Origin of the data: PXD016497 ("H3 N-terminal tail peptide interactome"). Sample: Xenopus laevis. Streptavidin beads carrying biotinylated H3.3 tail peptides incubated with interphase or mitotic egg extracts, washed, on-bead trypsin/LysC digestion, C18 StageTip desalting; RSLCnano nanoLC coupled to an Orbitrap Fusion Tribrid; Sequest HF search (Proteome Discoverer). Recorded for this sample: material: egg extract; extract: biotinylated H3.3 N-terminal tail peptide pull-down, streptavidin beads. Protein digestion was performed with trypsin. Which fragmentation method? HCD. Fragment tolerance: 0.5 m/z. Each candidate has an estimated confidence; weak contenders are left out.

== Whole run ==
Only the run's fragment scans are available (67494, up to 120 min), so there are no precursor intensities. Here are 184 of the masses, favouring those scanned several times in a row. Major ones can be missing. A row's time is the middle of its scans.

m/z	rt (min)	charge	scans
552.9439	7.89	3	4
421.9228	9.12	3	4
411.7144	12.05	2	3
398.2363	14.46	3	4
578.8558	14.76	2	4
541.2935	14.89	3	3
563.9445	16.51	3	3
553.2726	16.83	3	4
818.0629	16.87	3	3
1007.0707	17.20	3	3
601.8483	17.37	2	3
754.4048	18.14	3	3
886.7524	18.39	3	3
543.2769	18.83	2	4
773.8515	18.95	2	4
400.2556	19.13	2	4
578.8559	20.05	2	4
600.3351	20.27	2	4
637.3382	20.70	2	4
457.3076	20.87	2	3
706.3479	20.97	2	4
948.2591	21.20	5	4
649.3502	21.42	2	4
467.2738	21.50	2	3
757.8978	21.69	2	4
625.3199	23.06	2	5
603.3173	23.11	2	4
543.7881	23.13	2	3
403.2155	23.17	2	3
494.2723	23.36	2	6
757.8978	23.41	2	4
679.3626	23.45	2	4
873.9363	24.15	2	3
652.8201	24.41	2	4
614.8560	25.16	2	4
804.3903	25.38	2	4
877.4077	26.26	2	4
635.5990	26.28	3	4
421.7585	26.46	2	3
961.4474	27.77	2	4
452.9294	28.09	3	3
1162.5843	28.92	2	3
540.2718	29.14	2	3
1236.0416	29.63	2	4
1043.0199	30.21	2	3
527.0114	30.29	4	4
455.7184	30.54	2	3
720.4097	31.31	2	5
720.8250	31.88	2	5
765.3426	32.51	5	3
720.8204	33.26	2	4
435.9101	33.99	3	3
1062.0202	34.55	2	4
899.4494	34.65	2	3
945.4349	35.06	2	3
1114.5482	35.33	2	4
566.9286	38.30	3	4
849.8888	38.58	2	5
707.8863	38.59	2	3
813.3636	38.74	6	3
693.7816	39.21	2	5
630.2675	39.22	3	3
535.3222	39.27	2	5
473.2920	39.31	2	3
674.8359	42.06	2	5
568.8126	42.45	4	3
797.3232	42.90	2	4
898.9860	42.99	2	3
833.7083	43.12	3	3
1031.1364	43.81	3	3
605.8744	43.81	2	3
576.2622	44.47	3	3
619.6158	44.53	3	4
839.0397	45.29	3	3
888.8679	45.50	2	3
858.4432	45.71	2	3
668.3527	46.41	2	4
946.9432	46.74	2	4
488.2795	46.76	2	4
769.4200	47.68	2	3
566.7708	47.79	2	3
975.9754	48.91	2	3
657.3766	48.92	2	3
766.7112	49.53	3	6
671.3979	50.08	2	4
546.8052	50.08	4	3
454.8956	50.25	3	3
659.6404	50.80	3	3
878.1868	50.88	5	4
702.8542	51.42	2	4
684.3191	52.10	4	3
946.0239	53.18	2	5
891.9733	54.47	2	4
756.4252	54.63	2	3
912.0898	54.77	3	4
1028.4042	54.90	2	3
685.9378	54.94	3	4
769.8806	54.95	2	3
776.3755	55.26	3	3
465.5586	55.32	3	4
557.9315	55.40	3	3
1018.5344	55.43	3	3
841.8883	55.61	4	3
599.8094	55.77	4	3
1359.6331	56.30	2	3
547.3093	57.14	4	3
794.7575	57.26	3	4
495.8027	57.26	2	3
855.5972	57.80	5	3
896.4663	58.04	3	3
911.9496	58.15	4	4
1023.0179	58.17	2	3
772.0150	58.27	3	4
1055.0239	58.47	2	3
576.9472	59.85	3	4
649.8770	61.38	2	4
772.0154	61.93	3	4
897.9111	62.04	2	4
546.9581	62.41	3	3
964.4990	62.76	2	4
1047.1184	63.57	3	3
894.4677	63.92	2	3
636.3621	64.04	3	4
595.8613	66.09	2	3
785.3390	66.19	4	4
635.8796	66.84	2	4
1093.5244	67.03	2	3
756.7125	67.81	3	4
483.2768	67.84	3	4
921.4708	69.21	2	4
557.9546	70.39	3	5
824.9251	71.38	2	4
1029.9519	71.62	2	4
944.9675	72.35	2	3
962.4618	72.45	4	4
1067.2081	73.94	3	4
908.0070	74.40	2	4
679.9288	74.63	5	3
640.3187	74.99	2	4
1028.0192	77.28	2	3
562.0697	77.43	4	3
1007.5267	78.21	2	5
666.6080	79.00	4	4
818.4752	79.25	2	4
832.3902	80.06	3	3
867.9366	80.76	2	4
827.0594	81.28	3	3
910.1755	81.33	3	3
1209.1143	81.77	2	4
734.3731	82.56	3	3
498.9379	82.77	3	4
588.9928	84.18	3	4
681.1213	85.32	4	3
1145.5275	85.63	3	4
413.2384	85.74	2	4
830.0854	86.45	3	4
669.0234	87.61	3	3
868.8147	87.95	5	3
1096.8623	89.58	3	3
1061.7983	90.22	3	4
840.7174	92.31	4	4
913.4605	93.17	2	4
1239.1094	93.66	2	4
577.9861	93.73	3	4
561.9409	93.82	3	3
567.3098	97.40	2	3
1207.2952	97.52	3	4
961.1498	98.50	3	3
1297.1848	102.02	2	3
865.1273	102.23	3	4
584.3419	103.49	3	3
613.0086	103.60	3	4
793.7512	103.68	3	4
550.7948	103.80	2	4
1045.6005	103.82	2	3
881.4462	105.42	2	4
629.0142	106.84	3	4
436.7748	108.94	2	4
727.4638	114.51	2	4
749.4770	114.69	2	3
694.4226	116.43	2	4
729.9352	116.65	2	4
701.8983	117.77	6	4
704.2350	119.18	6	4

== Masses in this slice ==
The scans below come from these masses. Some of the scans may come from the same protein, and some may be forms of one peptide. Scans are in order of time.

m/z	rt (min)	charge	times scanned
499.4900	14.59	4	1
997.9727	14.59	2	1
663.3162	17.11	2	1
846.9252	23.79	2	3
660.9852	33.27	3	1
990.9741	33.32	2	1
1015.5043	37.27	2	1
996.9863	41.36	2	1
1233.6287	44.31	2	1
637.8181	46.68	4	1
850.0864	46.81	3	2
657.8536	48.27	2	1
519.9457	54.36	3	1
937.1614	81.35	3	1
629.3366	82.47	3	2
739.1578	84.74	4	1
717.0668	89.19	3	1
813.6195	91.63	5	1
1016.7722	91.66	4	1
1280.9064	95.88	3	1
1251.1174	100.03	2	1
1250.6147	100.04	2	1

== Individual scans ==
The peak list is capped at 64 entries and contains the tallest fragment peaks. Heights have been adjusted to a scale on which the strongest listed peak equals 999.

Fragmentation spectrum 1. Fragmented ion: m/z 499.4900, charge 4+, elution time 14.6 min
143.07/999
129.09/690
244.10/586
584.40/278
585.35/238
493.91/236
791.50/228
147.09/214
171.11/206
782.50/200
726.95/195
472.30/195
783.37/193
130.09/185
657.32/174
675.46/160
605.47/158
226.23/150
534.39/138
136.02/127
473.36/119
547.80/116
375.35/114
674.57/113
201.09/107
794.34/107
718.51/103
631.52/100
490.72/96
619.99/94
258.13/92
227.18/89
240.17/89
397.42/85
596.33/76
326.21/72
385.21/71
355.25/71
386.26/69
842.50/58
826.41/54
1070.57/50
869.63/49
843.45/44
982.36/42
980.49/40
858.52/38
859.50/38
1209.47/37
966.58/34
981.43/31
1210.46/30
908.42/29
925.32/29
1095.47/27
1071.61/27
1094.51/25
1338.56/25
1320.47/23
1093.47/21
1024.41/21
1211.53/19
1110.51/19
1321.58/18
Peak assignments:
129.09  y1-H2O
143.07  a2
147.09  y1
171.11  b2
226.23  y2-H2O
240.17  b3-H2O
244.10  y2
258.13  b3
375.35  y3
472.30  y4
490.72  y8(2+)
547.80  y9(2+)
596.33  y10-H2O(2+)
605.47  y10(2+)
657.32  b7 or y6
726.95  y12(2+)
782.50  y13-H2O(2+)
791.50  y13(2+)
794.34  y7
869.63  y15(2+)
980.49  y8
981.43  y8 iso1
1094.51  y9
1209.47  y10
1210.46  y10 iso1
Peptide call: GISGVENEDNWHGKPMPK
Estimated confidence: 99%
From: transketolase (tktl2.L, Q9I8J7)

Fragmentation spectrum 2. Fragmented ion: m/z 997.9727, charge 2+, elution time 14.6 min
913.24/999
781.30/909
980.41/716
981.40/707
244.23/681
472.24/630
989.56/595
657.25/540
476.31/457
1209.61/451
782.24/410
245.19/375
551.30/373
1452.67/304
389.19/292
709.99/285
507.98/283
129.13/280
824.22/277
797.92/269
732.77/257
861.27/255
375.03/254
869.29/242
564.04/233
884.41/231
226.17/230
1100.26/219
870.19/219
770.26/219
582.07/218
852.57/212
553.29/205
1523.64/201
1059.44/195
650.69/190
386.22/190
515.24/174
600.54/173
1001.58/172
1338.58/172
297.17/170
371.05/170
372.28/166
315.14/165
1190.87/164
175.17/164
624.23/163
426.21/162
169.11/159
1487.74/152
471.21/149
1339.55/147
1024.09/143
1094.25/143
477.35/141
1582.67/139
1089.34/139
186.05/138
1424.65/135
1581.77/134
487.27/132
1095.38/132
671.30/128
The same neutral mass as scan 1, at another charge and at about the same time. Recurring here: scan 1's y2, y3, y4, y8, y10 and y15(2+).
Peak assignments:
129.13  y1-H2O
226.17  y2-H2O
244.23  y2
297.17  b4-H2O
315.14  b4
375.03  y3
386.22  a5
472.24  y4
515.24  a6
600.54  y5
657.25  y6 or b7
869.29  y15(2+)
884.41  b9-NH3
913.24  y16(2+)
980.41  y8
1209.61  y10
1338.58  y11 or b12
1452.67  y12
1523.64  b14
1581.77  y13
1582.67  y13 iso1
Peptide call: GISGVENEDNWHGKPMPK
Estimated confidence: 99%
From: transketolase (tktl2.L, Q9I8J7)

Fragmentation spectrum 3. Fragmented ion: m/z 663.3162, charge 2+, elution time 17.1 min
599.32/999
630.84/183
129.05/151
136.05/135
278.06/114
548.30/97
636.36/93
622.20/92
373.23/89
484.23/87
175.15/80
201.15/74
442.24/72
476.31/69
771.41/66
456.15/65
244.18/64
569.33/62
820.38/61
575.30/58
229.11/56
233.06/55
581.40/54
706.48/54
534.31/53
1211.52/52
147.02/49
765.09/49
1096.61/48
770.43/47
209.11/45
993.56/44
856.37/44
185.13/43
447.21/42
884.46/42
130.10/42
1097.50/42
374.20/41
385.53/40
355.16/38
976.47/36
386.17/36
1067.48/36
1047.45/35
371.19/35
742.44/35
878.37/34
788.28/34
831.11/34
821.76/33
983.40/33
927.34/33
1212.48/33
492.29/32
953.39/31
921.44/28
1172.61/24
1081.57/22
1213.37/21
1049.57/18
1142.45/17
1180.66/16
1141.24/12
Peak assignments:
129.05  y1-H2O
147.02  y1
201.15  a2
229.11  b2
244.18  y2
442.24  y4
447.21  b4
636.36  y6
878.37  y8
976.47  y9-NH3
993.56  y9
1081.57  b10
1096.61  y10
1097.50  y10 iso1
1211.52  y11
1212.48  y11 iso1
Peptide call: IDCDLEGHPTPK picked at isotope +1
Estimated confidence: 99%
From: transketolase (tktl2.L, Q9I8J7)

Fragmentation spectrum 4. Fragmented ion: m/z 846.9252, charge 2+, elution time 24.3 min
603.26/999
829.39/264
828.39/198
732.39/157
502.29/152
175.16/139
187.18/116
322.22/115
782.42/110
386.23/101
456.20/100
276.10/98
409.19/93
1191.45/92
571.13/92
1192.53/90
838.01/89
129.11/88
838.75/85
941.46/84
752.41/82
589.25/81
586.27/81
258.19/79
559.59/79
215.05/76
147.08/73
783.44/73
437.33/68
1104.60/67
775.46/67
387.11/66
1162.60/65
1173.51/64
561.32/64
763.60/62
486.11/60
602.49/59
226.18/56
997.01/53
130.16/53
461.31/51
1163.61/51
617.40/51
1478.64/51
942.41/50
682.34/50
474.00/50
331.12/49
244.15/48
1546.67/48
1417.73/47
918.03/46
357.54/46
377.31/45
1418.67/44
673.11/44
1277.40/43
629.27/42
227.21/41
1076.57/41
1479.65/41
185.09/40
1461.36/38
Peak assignments:
129.11  y1-H2O
147.08  y1
258.19  y2-H2O
276.10  y2
502.29  y4
589.25  y5
752.41  y6
828.39  b8
838.01  prec-H2O(2+)
838.75  prec-NH3(2+)
941.46  b9
942.41  b9 iso1
1076.57  a10
1104.60  b10
1173.51  b11-H2O
1191.45  b11
1417.73  b13
1418.67  b13 iso1
1546.67  b14
Peptide call: TSRPDTAVIYSPEEK
Estimated confidence: 90%
From: transketolase (tktl2.L, Q9I8J7)

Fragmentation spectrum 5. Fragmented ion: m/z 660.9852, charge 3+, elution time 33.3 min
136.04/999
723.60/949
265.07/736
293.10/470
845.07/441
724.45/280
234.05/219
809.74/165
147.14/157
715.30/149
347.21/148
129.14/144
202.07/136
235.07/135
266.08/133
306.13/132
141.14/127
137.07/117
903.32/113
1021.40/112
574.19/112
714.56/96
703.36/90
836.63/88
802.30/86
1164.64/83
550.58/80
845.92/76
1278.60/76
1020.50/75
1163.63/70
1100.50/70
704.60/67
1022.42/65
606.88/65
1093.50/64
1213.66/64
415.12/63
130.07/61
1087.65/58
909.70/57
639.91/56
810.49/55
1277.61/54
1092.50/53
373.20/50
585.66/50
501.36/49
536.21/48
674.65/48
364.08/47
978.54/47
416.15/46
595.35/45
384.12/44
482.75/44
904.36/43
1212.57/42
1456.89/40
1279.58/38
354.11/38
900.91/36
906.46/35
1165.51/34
Peak assignments:
129.14  y1-H2O
136.04  imm. Y
147.14  y1
234.05  y2
265.07  a2
293.10  b2
347.21  y3
364.08  b3
482.75  y13(3+)
536.21  b5
714.56  y13-H2O(2+)
723.60  y13(2+)
809.74  y15(2+)
845.07  y16(2+)
978.54  y8
1092.50  y9
1100.50  b11-NH3
1163.63  y10
1277.61  y11
Peptide call: YEAGDPANANNDRFVLSK
Estimated confidence: 99%
From: transketolase (tktl2.L, Q9I8J7)

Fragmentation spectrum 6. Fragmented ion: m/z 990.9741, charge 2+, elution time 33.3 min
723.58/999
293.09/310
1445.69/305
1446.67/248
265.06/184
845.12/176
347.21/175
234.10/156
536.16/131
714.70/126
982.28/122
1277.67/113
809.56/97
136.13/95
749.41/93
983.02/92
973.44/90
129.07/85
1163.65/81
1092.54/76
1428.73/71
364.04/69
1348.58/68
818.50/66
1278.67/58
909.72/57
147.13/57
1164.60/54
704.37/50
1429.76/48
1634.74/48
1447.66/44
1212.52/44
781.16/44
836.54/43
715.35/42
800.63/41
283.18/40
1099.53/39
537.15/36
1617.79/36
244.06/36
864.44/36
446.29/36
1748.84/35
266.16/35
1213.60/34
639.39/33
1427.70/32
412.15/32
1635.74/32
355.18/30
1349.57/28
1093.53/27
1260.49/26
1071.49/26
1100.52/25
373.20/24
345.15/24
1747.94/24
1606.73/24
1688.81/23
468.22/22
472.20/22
Same neutral mass as scan 5, at another charge and at about the same time. The peaks in common include that scan's y2, y3, y9, y10, y11, y13(2+), y15(2+) and y16(2+).
Peak assignments:
129.07  y1-H2O
147.13  y1
234.10  y2
265.06  a2
293.09  b2
347.21  y3
364.04  b3
446.29  y4
536.16  b5
537.15  b5 iso1
639.39  y11(2+)
704.37  b7
723.58  y13(2+)
749.41  y6
809.56  y15(2+)
845.12  y16(2+)
864.44  y7
1092.54  y9
1093.53  y9 iso1
1099.53  b11-H2O
1163.65  y10
1164.60  y10 iso1
1277.67  y11
1278.67  y11 iso1
1348.58  y12
1349.57  y12 iso1
1427.70  y13-H2O
1428.73  y13-NH3
1429.76  y13-NH3 iso1
1445.69  y13
1446.67  y13 iso1
1606.73  a15
1617.79  y15
1634.74  b15
1635.74  b15 iso1
1688.81  y16
Peptide call: YEAGDPANANNDRFVLSK
Estimated confidence: 99%
From: transketolase (tktl2.L, Q9I8J7)

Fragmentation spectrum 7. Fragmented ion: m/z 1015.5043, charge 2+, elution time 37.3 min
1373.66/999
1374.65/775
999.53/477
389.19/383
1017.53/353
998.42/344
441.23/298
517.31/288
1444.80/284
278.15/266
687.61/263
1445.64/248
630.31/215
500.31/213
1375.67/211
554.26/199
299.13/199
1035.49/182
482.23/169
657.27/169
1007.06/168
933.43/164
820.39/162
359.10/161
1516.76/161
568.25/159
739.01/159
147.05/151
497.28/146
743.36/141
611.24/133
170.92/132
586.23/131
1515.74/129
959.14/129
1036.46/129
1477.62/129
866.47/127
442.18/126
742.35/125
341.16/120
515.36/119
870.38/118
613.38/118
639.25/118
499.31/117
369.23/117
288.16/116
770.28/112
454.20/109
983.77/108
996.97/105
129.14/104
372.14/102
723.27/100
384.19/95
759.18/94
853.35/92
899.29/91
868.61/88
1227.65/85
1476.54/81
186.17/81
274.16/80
Peak assignments:
129.14  y1-H2O
147.05  y1
278.15  y2
299.13  b3
369.23  b4-NH3
441.23  y3
497.28  b5-H2O
515.36  b5
554.26  y4
568.25  b6-H2O
586.23  b6
639.25  b7-H2O
657.27  b7
687.61  y11(2+)
739.01  b14(2+)
770.28  y6
866.47  y15(2+)
959.14  y17(2+)
1017.53  y8-H2O
1035.49  y8
1036.46  y8 iso1
1373.66  y11
1374.65  y11 iso1
1444.80  y12
1445.64  y12 iso1
1515.74  y13
Peptide call: LGQSEAAPLQHQTDIYMK
Estimated confidence: 99%
From: transketolase (tktl2.L, Q9I8J7)

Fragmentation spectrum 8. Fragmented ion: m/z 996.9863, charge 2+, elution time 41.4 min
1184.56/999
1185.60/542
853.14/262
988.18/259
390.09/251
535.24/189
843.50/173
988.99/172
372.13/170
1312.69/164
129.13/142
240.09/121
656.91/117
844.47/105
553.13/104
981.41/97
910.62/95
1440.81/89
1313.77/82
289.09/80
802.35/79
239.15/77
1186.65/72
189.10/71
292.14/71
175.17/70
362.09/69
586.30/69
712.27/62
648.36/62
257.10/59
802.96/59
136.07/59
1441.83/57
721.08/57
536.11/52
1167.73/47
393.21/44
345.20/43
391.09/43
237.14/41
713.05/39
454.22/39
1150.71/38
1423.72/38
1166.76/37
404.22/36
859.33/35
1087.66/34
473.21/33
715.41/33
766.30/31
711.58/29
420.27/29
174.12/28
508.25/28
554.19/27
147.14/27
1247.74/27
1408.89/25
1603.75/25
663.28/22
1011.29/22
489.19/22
Peak assignments:
136.07  imm. Y
174.12  b1
175.17  y1
289.09  b2
345.20  y3
362.09  a3
372.13  b3-H2O
390.09  b3
391.09  b3 iso1
473.21  y4
535.24  b4-H2O or y9-H2O(2+)
553.13  b4
554.19  b4 iso1
586.30  y5
656.91  y11(2+)
663.28  b5-H2O
715.41  y6
721.08  y12(2+)
802.35  y13(2+)
843.50  y7
844.47  y7 iso1
853.14  y14(2+)
910.62  y15(2+)
988.18  prec-H2O(2+)
1087.66  y9
1184.56  y10
1185.60  y10 iso1
1312.69  y11
1313.77  y11 iso1
1423.72  y12-NH3
1440.81  y12
1441.83  y12 iso1
1603.75  y13
Peptide call: (ac)-MDTYQKPEDKELQGLR
Estimated confidence: 99%
From: transketolase (tktl2.L, Q9I8J7)

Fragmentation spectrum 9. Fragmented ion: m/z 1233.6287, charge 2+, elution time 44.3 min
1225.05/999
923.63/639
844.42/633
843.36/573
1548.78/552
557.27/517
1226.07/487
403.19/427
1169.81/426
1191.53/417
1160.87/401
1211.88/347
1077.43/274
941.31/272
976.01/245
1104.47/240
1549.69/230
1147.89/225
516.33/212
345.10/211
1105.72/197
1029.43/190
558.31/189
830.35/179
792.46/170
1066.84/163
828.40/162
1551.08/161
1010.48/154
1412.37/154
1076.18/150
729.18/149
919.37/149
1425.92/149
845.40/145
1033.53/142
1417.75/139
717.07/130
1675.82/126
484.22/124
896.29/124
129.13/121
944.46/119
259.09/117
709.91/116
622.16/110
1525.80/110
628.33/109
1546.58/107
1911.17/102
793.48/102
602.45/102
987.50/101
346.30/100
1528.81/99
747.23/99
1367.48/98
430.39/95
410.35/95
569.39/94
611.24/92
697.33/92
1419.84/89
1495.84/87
Relative to scan 4, this peptide measures about 773.41 Da heavier. Shared peaks include that scan's b8, b9, b10, b11, b13 and b14. Moved by the same mass: scan 4's y6 to 1525.80 (y13 here).
Peak assignments:
129.13  y1-H2O
345.10  b3
403.19  y4
516.33  y5
557.27  b5
558.31  b5 iso1
628.33  y6-NH3
729.18  b7
792.46  y7
793.48  y7 iso1
828.40  b8
941.31  b9
976.01  b17(2+)
1104.47  b10
1160.87  b21(2+)
1191.53  b11
1225.05  prec-H2O(2+)
1417.75  b13
1525.80  y13
1546.58  b14
Peptide call: TSRPDTAVIYSPEEKFEIGQAK
Estimated confidence: 99%
From: transketolase (tktl2.L, Q9I8J7)

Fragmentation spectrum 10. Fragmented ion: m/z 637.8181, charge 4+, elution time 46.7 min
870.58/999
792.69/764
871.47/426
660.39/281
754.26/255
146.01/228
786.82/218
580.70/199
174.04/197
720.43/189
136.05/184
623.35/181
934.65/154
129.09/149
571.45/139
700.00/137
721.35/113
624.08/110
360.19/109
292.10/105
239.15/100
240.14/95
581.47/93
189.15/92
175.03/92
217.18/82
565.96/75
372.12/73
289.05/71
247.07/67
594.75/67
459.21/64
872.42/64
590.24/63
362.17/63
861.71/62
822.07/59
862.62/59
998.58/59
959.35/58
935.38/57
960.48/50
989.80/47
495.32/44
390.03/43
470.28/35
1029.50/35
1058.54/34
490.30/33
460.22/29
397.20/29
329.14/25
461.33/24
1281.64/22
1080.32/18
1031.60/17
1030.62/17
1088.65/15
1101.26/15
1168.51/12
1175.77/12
Against scan 8, this peptide measures about 555.29 Da heavier. Recurring here: that scan's b1 and b3. Shifted by that mass, divided by the ion's charge: scan 8's y11(2+) to 934.65 (y16(2+) here), y12(2+) to 998.58 (y17(2+) here).
Peak assignments:
136.05  imm. Y
146.01  a1
174.04  b1
360.19  y3
362.17  a3
372.12  b3-H2O
390.03  b3
459.21  y4
571.45  y10(2+)
580.70  y15(3+)
623.35  y16(3+)
700.00  y12(2+)
720.43  y18(3+)
754.26  y19(3+) or b19(3+)
792.69  y20(3+)
822.07  y14(2+)
870.58  y15(2+)
934.65  y16(2+)
998.58  y17(2+)
Peptide call: (ac)-MDTYQKPEDKELQGLRDVANR
Estimated confidence: 99%
From: transketolase (tktl2.L, Q9I8J7)

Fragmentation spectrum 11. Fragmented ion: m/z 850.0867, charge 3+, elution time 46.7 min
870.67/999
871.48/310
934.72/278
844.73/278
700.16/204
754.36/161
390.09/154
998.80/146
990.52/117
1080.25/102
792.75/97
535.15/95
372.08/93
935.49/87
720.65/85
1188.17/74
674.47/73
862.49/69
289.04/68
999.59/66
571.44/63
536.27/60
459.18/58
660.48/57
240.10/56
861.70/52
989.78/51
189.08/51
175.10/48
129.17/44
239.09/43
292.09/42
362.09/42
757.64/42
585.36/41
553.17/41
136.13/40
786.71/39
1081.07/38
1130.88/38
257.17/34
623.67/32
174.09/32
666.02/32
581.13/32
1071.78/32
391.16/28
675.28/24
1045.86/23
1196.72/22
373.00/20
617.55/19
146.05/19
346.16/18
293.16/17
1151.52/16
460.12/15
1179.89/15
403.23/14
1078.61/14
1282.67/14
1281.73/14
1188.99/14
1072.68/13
The same neutral mass as scan 10, at another charge and at about the same time. Recurring here: scan 10's y4, y10(2+), y12(2+), y15(2+), y16(2+), y17(2+), y18(3+) and y20(3+).
Peak assignments:
136.13  imm. Y
174.09  b1
175.10  y1
362.09  a3
372.08  b3-H2O
373.00  b3-H2O iso1
390.09  b3
391.16  b3 iso1
459.18  y4
460.12  y4 iso1
535.15  b4-H2O
553.17  b4
571.44  y10(2+)
700.16  y12(2+)
720.65  y18(3+)
754.36  y19(3+) or b19(3+)
757.64  y13(2+)
792.75  y20(3+)
870.67  y15(2+)
934.72  y16(2+)
998.80  y17(2+)
1080.25  y18(2+)
Peptide call: (ac)-MDTYQKPEDKELQGLRDVANR
Estimated confidence: 99%
From: transketolase (tktl2.L, Q9I8J7)

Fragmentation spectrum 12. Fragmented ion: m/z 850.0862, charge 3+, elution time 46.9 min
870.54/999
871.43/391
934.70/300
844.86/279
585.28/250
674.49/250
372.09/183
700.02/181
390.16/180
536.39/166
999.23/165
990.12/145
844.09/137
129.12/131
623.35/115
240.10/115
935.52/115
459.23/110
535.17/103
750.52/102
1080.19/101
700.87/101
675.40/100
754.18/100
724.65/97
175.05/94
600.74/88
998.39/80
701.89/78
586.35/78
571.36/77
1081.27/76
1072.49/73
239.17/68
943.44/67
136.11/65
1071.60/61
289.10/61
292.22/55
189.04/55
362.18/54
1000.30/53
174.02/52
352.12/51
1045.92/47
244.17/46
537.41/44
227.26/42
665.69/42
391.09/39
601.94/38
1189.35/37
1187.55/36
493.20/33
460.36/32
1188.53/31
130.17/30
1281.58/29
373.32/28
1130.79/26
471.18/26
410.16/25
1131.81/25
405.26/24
Same precursor as scan 11 and at about the same time. Recurring here: scan 11's y1, y4, y10(2+), y12(2+), y15(2+), y16(2+), y17(2+) and y18(2+).
Peak assignments:
136.11  imm. Y
174.02  b1
175.05  y1
362.18  a3
372.09  b3-H2O
390.16  b3
391.09  b3 iso1
405.26  b6(2+)
459.23  y4
460.36  y4 iso1
535.17  b4-H2O
571.36  y10(2+)
623.35  y16(3+)
700.02  y12(2+)
754.18  y19(3+) or b19(3+)
844.09  prec-H2O(3+)
870.54  y15(2+)
934.70  y16(2+)
998.39  y17(2+)
1080.19  y18(2+)
1187.55  b20(2+)
Peptide call: (ac)-MDTYQKPEDKELQGLRDVANR
Estimated confidence: 99%
From: transketolase (tktl2.L, Q9I8J7)

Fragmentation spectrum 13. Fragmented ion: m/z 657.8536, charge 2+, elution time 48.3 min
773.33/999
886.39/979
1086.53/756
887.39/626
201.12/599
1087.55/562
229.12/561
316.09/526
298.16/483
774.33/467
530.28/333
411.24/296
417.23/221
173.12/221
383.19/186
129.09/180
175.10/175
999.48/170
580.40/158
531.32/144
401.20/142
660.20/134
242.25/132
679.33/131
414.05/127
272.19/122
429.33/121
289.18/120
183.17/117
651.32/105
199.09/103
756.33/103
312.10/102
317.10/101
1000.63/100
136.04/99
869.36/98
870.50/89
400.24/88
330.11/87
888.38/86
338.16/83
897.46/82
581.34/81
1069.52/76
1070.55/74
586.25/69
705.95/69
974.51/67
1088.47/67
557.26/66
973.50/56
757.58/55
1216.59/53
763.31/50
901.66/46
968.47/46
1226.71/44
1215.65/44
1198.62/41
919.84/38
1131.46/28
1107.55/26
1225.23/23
Peak assignments:
175.10  y1
201.12  a2
229.12  b2
289.18  y2
298.16  b3-H2O
316.09  b3
330.11  y5(2+)
400.24  y3-NH3
401.20  a4
411.24  b4-H2O
417.23  y3
429.33  b4
530.28  y4
531.32  y4 iso1
756.33  y6-NH3
773.33  y6
774.33  y6 iso1
869.36  y7-NH3
886.39  y7
887.39  y7 iso1
999.48  y8
1000.63  y8 iso1
1069.52  y9-NH3
1086.53  y9
1087.55  y9 iso1
1198.62  y10-NH3
1215.65  y10
Peptide call: VESIINEIQNR
Estimated confidence: 99%
From: transketolase (tktl2.L, Q9I8J7)

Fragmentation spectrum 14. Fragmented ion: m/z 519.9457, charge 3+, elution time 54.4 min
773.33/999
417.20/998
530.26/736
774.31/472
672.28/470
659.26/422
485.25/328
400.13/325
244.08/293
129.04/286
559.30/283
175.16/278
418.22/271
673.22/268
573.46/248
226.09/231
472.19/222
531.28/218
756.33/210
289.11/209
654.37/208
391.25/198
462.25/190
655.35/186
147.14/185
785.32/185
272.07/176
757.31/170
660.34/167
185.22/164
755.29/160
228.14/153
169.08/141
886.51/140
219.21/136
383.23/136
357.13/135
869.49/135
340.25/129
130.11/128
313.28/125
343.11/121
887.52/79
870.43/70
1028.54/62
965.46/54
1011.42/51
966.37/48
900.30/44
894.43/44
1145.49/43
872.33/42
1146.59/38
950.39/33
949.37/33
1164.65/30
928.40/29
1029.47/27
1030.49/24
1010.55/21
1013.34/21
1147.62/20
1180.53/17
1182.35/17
Compared with scan 13, the neutral mass is about 243.12 Da heavier. Shared peaks include scan 13's y1, y2, y3, y4, y6 and y7. Moved by the same mass: that scan's b2 to 472.19 (b4 here), b3 to 559.30 (b5 here), b4 to 672.28 (b6 here).
Peak assignments:
175.16  y1
226.09  b2-H2O
244.08  b2
272.07  y2-NH3
289.11  y2
343.11  b3
400.13  y3-NH3
417.20  y3
418.22  y3 iso1
472.19  b4
530.26  y4
559.30  b5
659.26  y5
660.34  y5 iso1
672.28  b6
673.22  b6 iso1
755.29  y6-H2O
756.33  y6-NH3
773.33  y6
774.31  y6 iso1
785.32  b7
886.51  y7
887.52  y7 iso1
1010.55  b9-H2O
1011.42  b9-NH3
1028.54  b9
1029.47  b9 iso1
Peptide call: DKVESIINEIQNR
Estimated confidence: 99%
From: transketolase (tktl2.L, Q9I8J7)

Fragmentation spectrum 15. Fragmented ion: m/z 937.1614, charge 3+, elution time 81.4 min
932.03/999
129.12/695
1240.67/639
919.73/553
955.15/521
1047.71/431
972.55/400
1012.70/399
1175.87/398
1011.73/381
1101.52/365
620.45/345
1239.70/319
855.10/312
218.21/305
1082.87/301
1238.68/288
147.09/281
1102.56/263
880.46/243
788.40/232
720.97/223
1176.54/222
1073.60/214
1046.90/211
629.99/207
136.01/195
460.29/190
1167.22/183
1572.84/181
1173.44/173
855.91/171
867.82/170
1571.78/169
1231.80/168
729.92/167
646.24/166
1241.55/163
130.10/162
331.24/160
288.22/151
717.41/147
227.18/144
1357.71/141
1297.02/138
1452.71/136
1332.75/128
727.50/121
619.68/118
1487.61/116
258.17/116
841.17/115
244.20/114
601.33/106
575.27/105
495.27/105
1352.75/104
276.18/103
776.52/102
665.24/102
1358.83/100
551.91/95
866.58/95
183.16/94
Peak assignments:
129.12  y1-H2O
147.09  y1
218.21  y2
288.22  y5(2+)
331.24  y3
460.29  y4
575.27  y5
601.33  b12(2+)
629.99  b13(2+)
646.24  y6
717.41  y7
720.97  b15-H2O(2+)
729.92  b15(2+)
776.52  y15(2+)
788.40  y8
855.10  b17(2+)
919.73  b18(2+)
955.15  b19(2+)
972.55  y10
1011.73  b20(2+)
1046.90  b21(2+)
1073.60  b10
1082.87  b22(2+)
1101.52  y11
1102.56  y11 iso1
1175.87  b24(2+)
1238.68  y12
1297.02  b26(2+)
1357.71  b14
1358.83  b14 iso1
1452.71  y14
1571.78  b16
1572.84  b16 iso1
Peptide call: QSSSDRVTVIGAGVTLHEALAAADELAK
Estimated confidence: 99%
From: transketolase (tktl2.L, Q9I8J7)

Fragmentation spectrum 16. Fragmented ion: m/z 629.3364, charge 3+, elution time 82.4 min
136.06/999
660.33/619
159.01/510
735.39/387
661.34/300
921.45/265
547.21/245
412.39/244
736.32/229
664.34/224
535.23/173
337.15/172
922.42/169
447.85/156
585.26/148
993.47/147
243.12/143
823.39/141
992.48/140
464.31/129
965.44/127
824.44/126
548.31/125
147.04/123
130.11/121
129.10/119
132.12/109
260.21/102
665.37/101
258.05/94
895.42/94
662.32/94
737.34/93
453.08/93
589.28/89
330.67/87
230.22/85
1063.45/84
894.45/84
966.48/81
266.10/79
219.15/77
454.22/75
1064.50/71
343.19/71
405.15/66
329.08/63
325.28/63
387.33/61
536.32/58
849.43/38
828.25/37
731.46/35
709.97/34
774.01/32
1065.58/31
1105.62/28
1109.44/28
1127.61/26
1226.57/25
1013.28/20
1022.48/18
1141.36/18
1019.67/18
Peak assignments:
129.10  y1-H2O
130.11  y1-NH3
136.06  imm. Y
147.04  y1
159.01  imm. W
243.12  y2-NH3
260.21  y2
266.10  b3
330.67  b7(2+)
337.15  b4
412.39  b8(2+)
447.85  b9(2+)
464.31  y4
535.23  y5
536.32  y5 iso1
547.21  b6
660.33  b7
661.34  b7 iso1
664.34  y6
665.37  y6 iso1
731.46  b15-H2O(2+)
735.39  y7
736.32  y7 iso1
823.39  b8
894.45  b9
921.45  y8
922.42  y8 iso1
965.44  b10
966.48  b10 iso1
992.48  y9
1063.45  y10
1064.50  y10 iso1
1226.57  y11
Peptide call: GHAAPILYAAWAEAGFIK
Estimated confidence: 99%
From: transketolase (tktl2.L, Q9I8J7)

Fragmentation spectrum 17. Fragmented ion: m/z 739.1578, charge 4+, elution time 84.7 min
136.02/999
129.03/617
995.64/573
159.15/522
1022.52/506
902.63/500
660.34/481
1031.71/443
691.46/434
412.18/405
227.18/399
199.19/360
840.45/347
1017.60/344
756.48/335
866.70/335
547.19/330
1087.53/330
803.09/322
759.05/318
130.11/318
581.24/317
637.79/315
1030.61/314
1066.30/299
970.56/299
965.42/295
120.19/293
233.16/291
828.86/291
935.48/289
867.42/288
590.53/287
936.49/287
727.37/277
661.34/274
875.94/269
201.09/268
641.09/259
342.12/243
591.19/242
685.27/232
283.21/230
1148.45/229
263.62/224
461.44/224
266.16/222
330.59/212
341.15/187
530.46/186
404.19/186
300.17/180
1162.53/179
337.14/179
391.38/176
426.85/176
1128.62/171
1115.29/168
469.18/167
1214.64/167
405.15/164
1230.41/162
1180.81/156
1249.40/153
Compared with scan 16, the neutral mass is about 1067.61 Da heavier. Shared peaks include that scan's b3, b4, b6, b7, b7(2+), b8(2+) and b10. Shifted by that mass: that scan's y1 to 1214.64 (y10 here).
Peak assignments:
120.19  imm. F
129.03  y1-H2O
136.02  imm. Y
159.15  imm. W
266.16  b3
330.59  b7(2+)
337.14  b4
412.18  b8(2+)
530.46  y4
547.19  b6
660.34  b7
661.34  b7 iso1
756.48  y6
866.70  y15(2+)
965.42  b10
1030.61  y18(2+)
1066.30  y19(2+)
1214.64  y10
Peptide call: GHAAPILYAAWAEAGFIKQSDLLNLRK
Estimated confidence: 99%
From: transketolase (tktl2.L, Q9I8J7)

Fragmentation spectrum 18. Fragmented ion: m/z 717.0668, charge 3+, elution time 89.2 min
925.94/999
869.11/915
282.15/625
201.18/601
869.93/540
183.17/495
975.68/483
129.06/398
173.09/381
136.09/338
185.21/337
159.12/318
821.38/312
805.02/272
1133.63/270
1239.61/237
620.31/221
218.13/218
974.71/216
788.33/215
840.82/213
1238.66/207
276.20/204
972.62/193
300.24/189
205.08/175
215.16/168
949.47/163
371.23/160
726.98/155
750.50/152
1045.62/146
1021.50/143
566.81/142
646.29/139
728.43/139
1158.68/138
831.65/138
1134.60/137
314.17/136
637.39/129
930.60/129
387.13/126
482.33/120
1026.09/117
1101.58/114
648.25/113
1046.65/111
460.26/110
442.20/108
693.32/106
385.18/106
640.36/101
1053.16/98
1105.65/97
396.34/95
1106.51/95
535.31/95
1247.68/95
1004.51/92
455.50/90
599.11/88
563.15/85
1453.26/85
Compared with scan 15, the neutral mass is about 660.28 Da lighter. The peaks in common include that scan's y2, y4, y6, y10, y11 and y12.
Peak assignments:
129.06  y1-H2O
173.09  a2
183.17  b2-H2O
201.18  b2
218.13  y2
282.15  b3-H2O
300.24  b3
460.26  y4
620.31  y12(2+)
646.29  y6
726.98  y14(2+)
788.33  y8 or b17(2+)
805.02  y16(2+)
831.65  y17-H2O(2+)
840.82  y17(2+)
869.11  y18(2+)
925.94  y19(2+)
972.62  y10
1101.58  y11
1238.66  y12
Peptide call: VTVIGAGVTLHEALAAADELAK
Estimated confidence: 99%
From: transketolase (tktl2.L, Q9I8J7)

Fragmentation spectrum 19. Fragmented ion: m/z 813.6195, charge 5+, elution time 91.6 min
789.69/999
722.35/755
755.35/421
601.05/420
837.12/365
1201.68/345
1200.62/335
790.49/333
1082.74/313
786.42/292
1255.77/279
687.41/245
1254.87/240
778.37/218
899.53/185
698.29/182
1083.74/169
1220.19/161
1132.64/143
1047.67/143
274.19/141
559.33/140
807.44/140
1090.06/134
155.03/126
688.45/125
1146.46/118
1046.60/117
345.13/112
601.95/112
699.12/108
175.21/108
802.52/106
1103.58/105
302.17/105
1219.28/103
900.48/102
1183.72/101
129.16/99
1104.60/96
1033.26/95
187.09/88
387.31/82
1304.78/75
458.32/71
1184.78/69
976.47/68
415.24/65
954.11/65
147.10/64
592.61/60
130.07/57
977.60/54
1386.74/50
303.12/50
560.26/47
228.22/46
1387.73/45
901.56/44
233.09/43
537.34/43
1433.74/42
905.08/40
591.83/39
Peak assignments:
155.03  b2-H2O
175.21  y1
274.19  y2
345.13  y3
458.32  y4
537.34  b6
559.33  y5
560.26  y5 iso1
601.05  y11(2+)
687.41  y6
688.45  y6 iso1
698.29  b13(2+) or b20(3+)
722.35  b21(3+)
755.35  b22(3+)
786.42  y7
789.69  b23(3+)
837.12  b25(3+)
899.53  y8
900.48  y8 iso1
954.11  b18(2+)
1046.60  y9
1082.74  b21(2+)
1103.58  y10
1183.72  b23(2+)
1200.62  y11
1219.28  b24(2+)
1254.87  b25(2+)
1386.74  y13
1387.73  y13 iso1
Peptide call: ATGGHIITVEDHYREGGIGEAVCAAVAGEPGFIVQTLAVR
Estimated confidence: 99%
From: transketolase (tktl2.L, Q9I8J7)

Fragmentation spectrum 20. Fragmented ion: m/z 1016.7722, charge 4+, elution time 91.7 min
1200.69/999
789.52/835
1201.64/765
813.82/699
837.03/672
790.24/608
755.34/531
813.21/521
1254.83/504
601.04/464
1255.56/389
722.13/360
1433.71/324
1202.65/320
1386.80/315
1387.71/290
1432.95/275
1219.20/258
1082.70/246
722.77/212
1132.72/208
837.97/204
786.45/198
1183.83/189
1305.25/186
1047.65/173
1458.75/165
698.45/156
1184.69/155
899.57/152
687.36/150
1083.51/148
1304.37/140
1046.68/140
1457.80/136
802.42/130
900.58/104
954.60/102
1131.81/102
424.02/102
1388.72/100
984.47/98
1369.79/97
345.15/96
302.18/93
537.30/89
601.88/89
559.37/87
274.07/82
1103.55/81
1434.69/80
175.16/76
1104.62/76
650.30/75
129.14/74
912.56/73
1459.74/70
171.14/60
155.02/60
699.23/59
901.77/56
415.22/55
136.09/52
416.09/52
The same neutral mass as scan 19, in a different charge state and at about the same time. Recurring here: that scan's y6, y7, y8, y9, y10, y11, y11(2+) and y13.
Peak assignments:
136.09  imm. Y
155.02  b2-H2O
175.16  y1
274.07  y2
345.15  y3
424.02  b5
537.30  b6
559.37  y5
601.04  y11(2+)
650.30  b7
687.36  y6
722.13  b21(3+)
755.34  b22(3+)
786.45  y7
789.52  b23(3+)
813.21  b24(3+)
837.03  b25(3+)
899.57  y8
900.58  y8 iso1
912.56  b28(3+)
1046.68  y9
1082.70  b21(2+)
1103.55  y10
1183.83  b23(2+)
1200.69  y11
1201.64  y11 iso1
1219.20  b24(2+)
1254.83  b25(2+)
1304.37  b26(2+)
1369.79  y13-NH3
1386.80  y13
1387.71  y13 iso1
1432.95  b29(2+)
1457.80  y14
Peptide call: ATGGHIITVEDHYREGGIGEAVCAAVAGEPGFIVQTLAVR
Estimated confidence: 99%
From: transketolase (tktl2.L, Q9I8J7)

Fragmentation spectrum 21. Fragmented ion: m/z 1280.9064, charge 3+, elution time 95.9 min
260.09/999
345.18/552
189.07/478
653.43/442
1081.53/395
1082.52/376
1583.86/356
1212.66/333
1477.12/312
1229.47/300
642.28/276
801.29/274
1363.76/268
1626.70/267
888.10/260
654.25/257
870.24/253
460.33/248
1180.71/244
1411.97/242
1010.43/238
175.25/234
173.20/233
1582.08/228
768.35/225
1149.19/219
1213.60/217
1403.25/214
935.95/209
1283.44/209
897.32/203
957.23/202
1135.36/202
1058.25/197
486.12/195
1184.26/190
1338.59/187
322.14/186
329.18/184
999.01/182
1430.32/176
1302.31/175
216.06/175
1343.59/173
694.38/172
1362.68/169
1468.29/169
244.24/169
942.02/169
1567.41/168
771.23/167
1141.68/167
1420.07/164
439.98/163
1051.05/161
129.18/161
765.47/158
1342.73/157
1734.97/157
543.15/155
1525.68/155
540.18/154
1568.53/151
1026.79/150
Peak assignments:
175.25  y1
189.07  b2
260.09  b3
322.14  y2
345.18  a4
460.33  b5
540.18  y4
653.43  y5
768.35  y6
771.23  b8-H2O
897.32  y7
942.02  y17(2+)
1010.43  y8
1081.53  y9
1212.66  y10
1213.60  y10 iso1
1283.44  y24(2+)
1362.68  b14
1363.76  y26(2+)
1420.07  y27(2+)
1468.29  y28-H2O(2+)
1477.12  y28(2+)
1583.86  y30(2+)
1734.97  y33(2+)
Peptide call: MGAISQSNVNLCGSHCGVSIGEDGPSQMALEDLSMFR
Estimated confidence: 99%
From: transketolase (tktl2.L, Q9I8J7)

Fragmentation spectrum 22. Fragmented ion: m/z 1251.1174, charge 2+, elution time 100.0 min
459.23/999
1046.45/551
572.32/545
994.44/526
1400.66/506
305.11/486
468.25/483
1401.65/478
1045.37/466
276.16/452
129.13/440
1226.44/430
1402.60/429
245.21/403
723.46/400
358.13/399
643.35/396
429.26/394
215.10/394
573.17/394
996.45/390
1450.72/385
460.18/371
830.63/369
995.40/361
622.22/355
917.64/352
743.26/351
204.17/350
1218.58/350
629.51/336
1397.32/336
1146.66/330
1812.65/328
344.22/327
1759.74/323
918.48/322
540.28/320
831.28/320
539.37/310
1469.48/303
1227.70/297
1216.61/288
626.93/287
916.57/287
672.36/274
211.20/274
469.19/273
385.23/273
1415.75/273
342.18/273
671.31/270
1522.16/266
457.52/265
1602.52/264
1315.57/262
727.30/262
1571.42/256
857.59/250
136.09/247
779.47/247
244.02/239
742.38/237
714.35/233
Peak assignments:
129.13  y1-H2O
136.09  imm. Y
204.17  y2
211.20  b2
305.11  y3
358.13  b3
457.52  b4
468.25  y4
539.37  y5
572.32  b5
671.31  b6
672.36  y14(2+)
714.35  a7
727.30  y7
742.38  b7
1045.37  y11
1400.66  y15
1401.65  y15 iso1
Peptide call: LPFVDVATGSLGQGLGASCGMAYTGK picked at isotope +1
Estimated confidence: 99%
From: transketolase (tktl2.L, Q9I8J7)

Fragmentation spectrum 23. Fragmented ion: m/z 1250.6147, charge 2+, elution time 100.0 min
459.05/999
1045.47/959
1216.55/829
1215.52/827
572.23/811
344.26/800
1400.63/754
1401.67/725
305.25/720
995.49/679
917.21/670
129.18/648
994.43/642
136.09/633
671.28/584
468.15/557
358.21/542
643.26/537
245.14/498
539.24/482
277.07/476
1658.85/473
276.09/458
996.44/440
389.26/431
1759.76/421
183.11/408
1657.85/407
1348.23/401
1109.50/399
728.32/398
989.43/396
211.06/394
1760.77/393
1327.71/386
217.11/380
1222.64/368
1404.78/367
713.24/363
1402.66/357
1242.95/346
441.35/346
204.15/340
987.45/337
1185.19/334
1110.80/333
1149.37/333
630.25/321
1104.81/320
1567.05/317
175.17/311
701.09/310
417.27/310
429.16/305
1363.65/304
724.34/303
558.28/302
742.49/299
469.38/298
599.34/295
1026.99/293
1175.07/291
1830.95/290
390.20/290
Peak assignments:
136.09  imm. Y
183.11  a2
204.15  y2
211.06  b2
305.25  y3
358.21  b3
468.15  y4
539.24  y5
572.23  b5
599.34  y13-H2O(2+)
671.28  b6
701.09  y15(2+)
724.34  b7-H2O
742.49  b7
917.21  y9
987.45  b10
1045.47  y11
1215.52  y13
1400.63  y15
1401.67  y15 iso1
1657.85  y18
1658.85  y18 iso1
1830.95  b20
Peptide call: LPFVDVATGSLGQGLGASCGMAYTGK
Estimated confidence: 99%
From: transketolase (tktl2.L, Q9I8J7)

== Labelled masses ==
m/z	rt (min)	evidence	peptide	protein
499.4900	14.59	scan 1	GISGVENEDNWHGKPMPK	tktl2.L
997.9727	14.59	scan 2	GISGVENEDNWHGKPMPK	tktl2.L
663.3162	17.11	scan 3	IDCDLEGHPTPK picked at isotope +1	tktl2.L
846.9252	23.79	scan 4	TSRPDTAVIYSPEEK	tktl2.L
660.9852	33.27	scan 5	YEAGDPANANNDRFVLSK	tktl2.L
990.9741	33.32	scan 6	YEAGDPANANNDRFVLSK	tktl2.L
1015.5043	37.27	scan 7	LGQSEAAPLQHQTDIYMK	tktl2.L
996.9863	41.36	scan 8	(ac)-MDTYQKPEDKELQGLR	tktl2.L
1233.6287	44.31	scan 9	TSRPDTAVIYSPEEKFEIGQAK	tktl2.L
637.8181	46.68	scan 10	(ac)-MDTYQKPEDKELQGLRDVANR	tktl2.L
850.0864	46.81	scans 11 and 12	(ac)-MDTYQKPEDKELQGLRDVANR	tktl2.L
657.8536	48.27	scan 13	VESIINEIQNR	tktl2.L
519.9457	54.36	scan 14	DKVESIINEIQNR	tktl2.L
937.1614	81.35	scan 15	QSSSDRVTVIGAGVTLHEALAAADELAK	tktl2.L
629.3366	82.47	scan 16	GHAAPILYAAWAEAGFIK	tktl2.L
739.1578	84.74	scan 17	GHAAPILYAAWAEAGFIKQSDLLNLRK	tktl2.L
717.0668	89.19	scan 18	VTVIGAGVTLHEALAAADELAK	tktl2.L
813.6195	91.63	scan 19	ATGGHIITVEDHYREGGIGEAVCAAVAGEPGFIVQTLAVR	tktl2.L
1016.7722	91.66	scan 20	ATGGHIITVEDHYREGGIGEAVCAAVAGEPGFIVQTLAVR	tktl2.L
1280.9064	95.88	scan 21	MGAISQSNVNLCGSHCGVSIGEDGPSQMALEDLSMFR	tktl2.L
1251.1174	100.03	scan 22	LPFVDVATGSLGQGLGASCGMAYTGK picked at isotope +1	tktl2.L
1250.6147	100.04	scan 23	LPFVDVATGSLGQGLGASCGMAYTGK	tktl2.L

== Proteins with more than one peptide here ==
- Scans 1, 2, 3, 4, 5, 6, 7, 8, 9, 10, 11, 12, 13, 14, 15, 16, 17, 18, 19, 20, 21, 22 and 23: 17 peptides of transketolase (tktl2.L, Q9I8J7). These scans cover residues 1-21, 58-140, 187-204, 250-280, 405-441, 475-496, 500-527 and 554-593 of its 625 residues.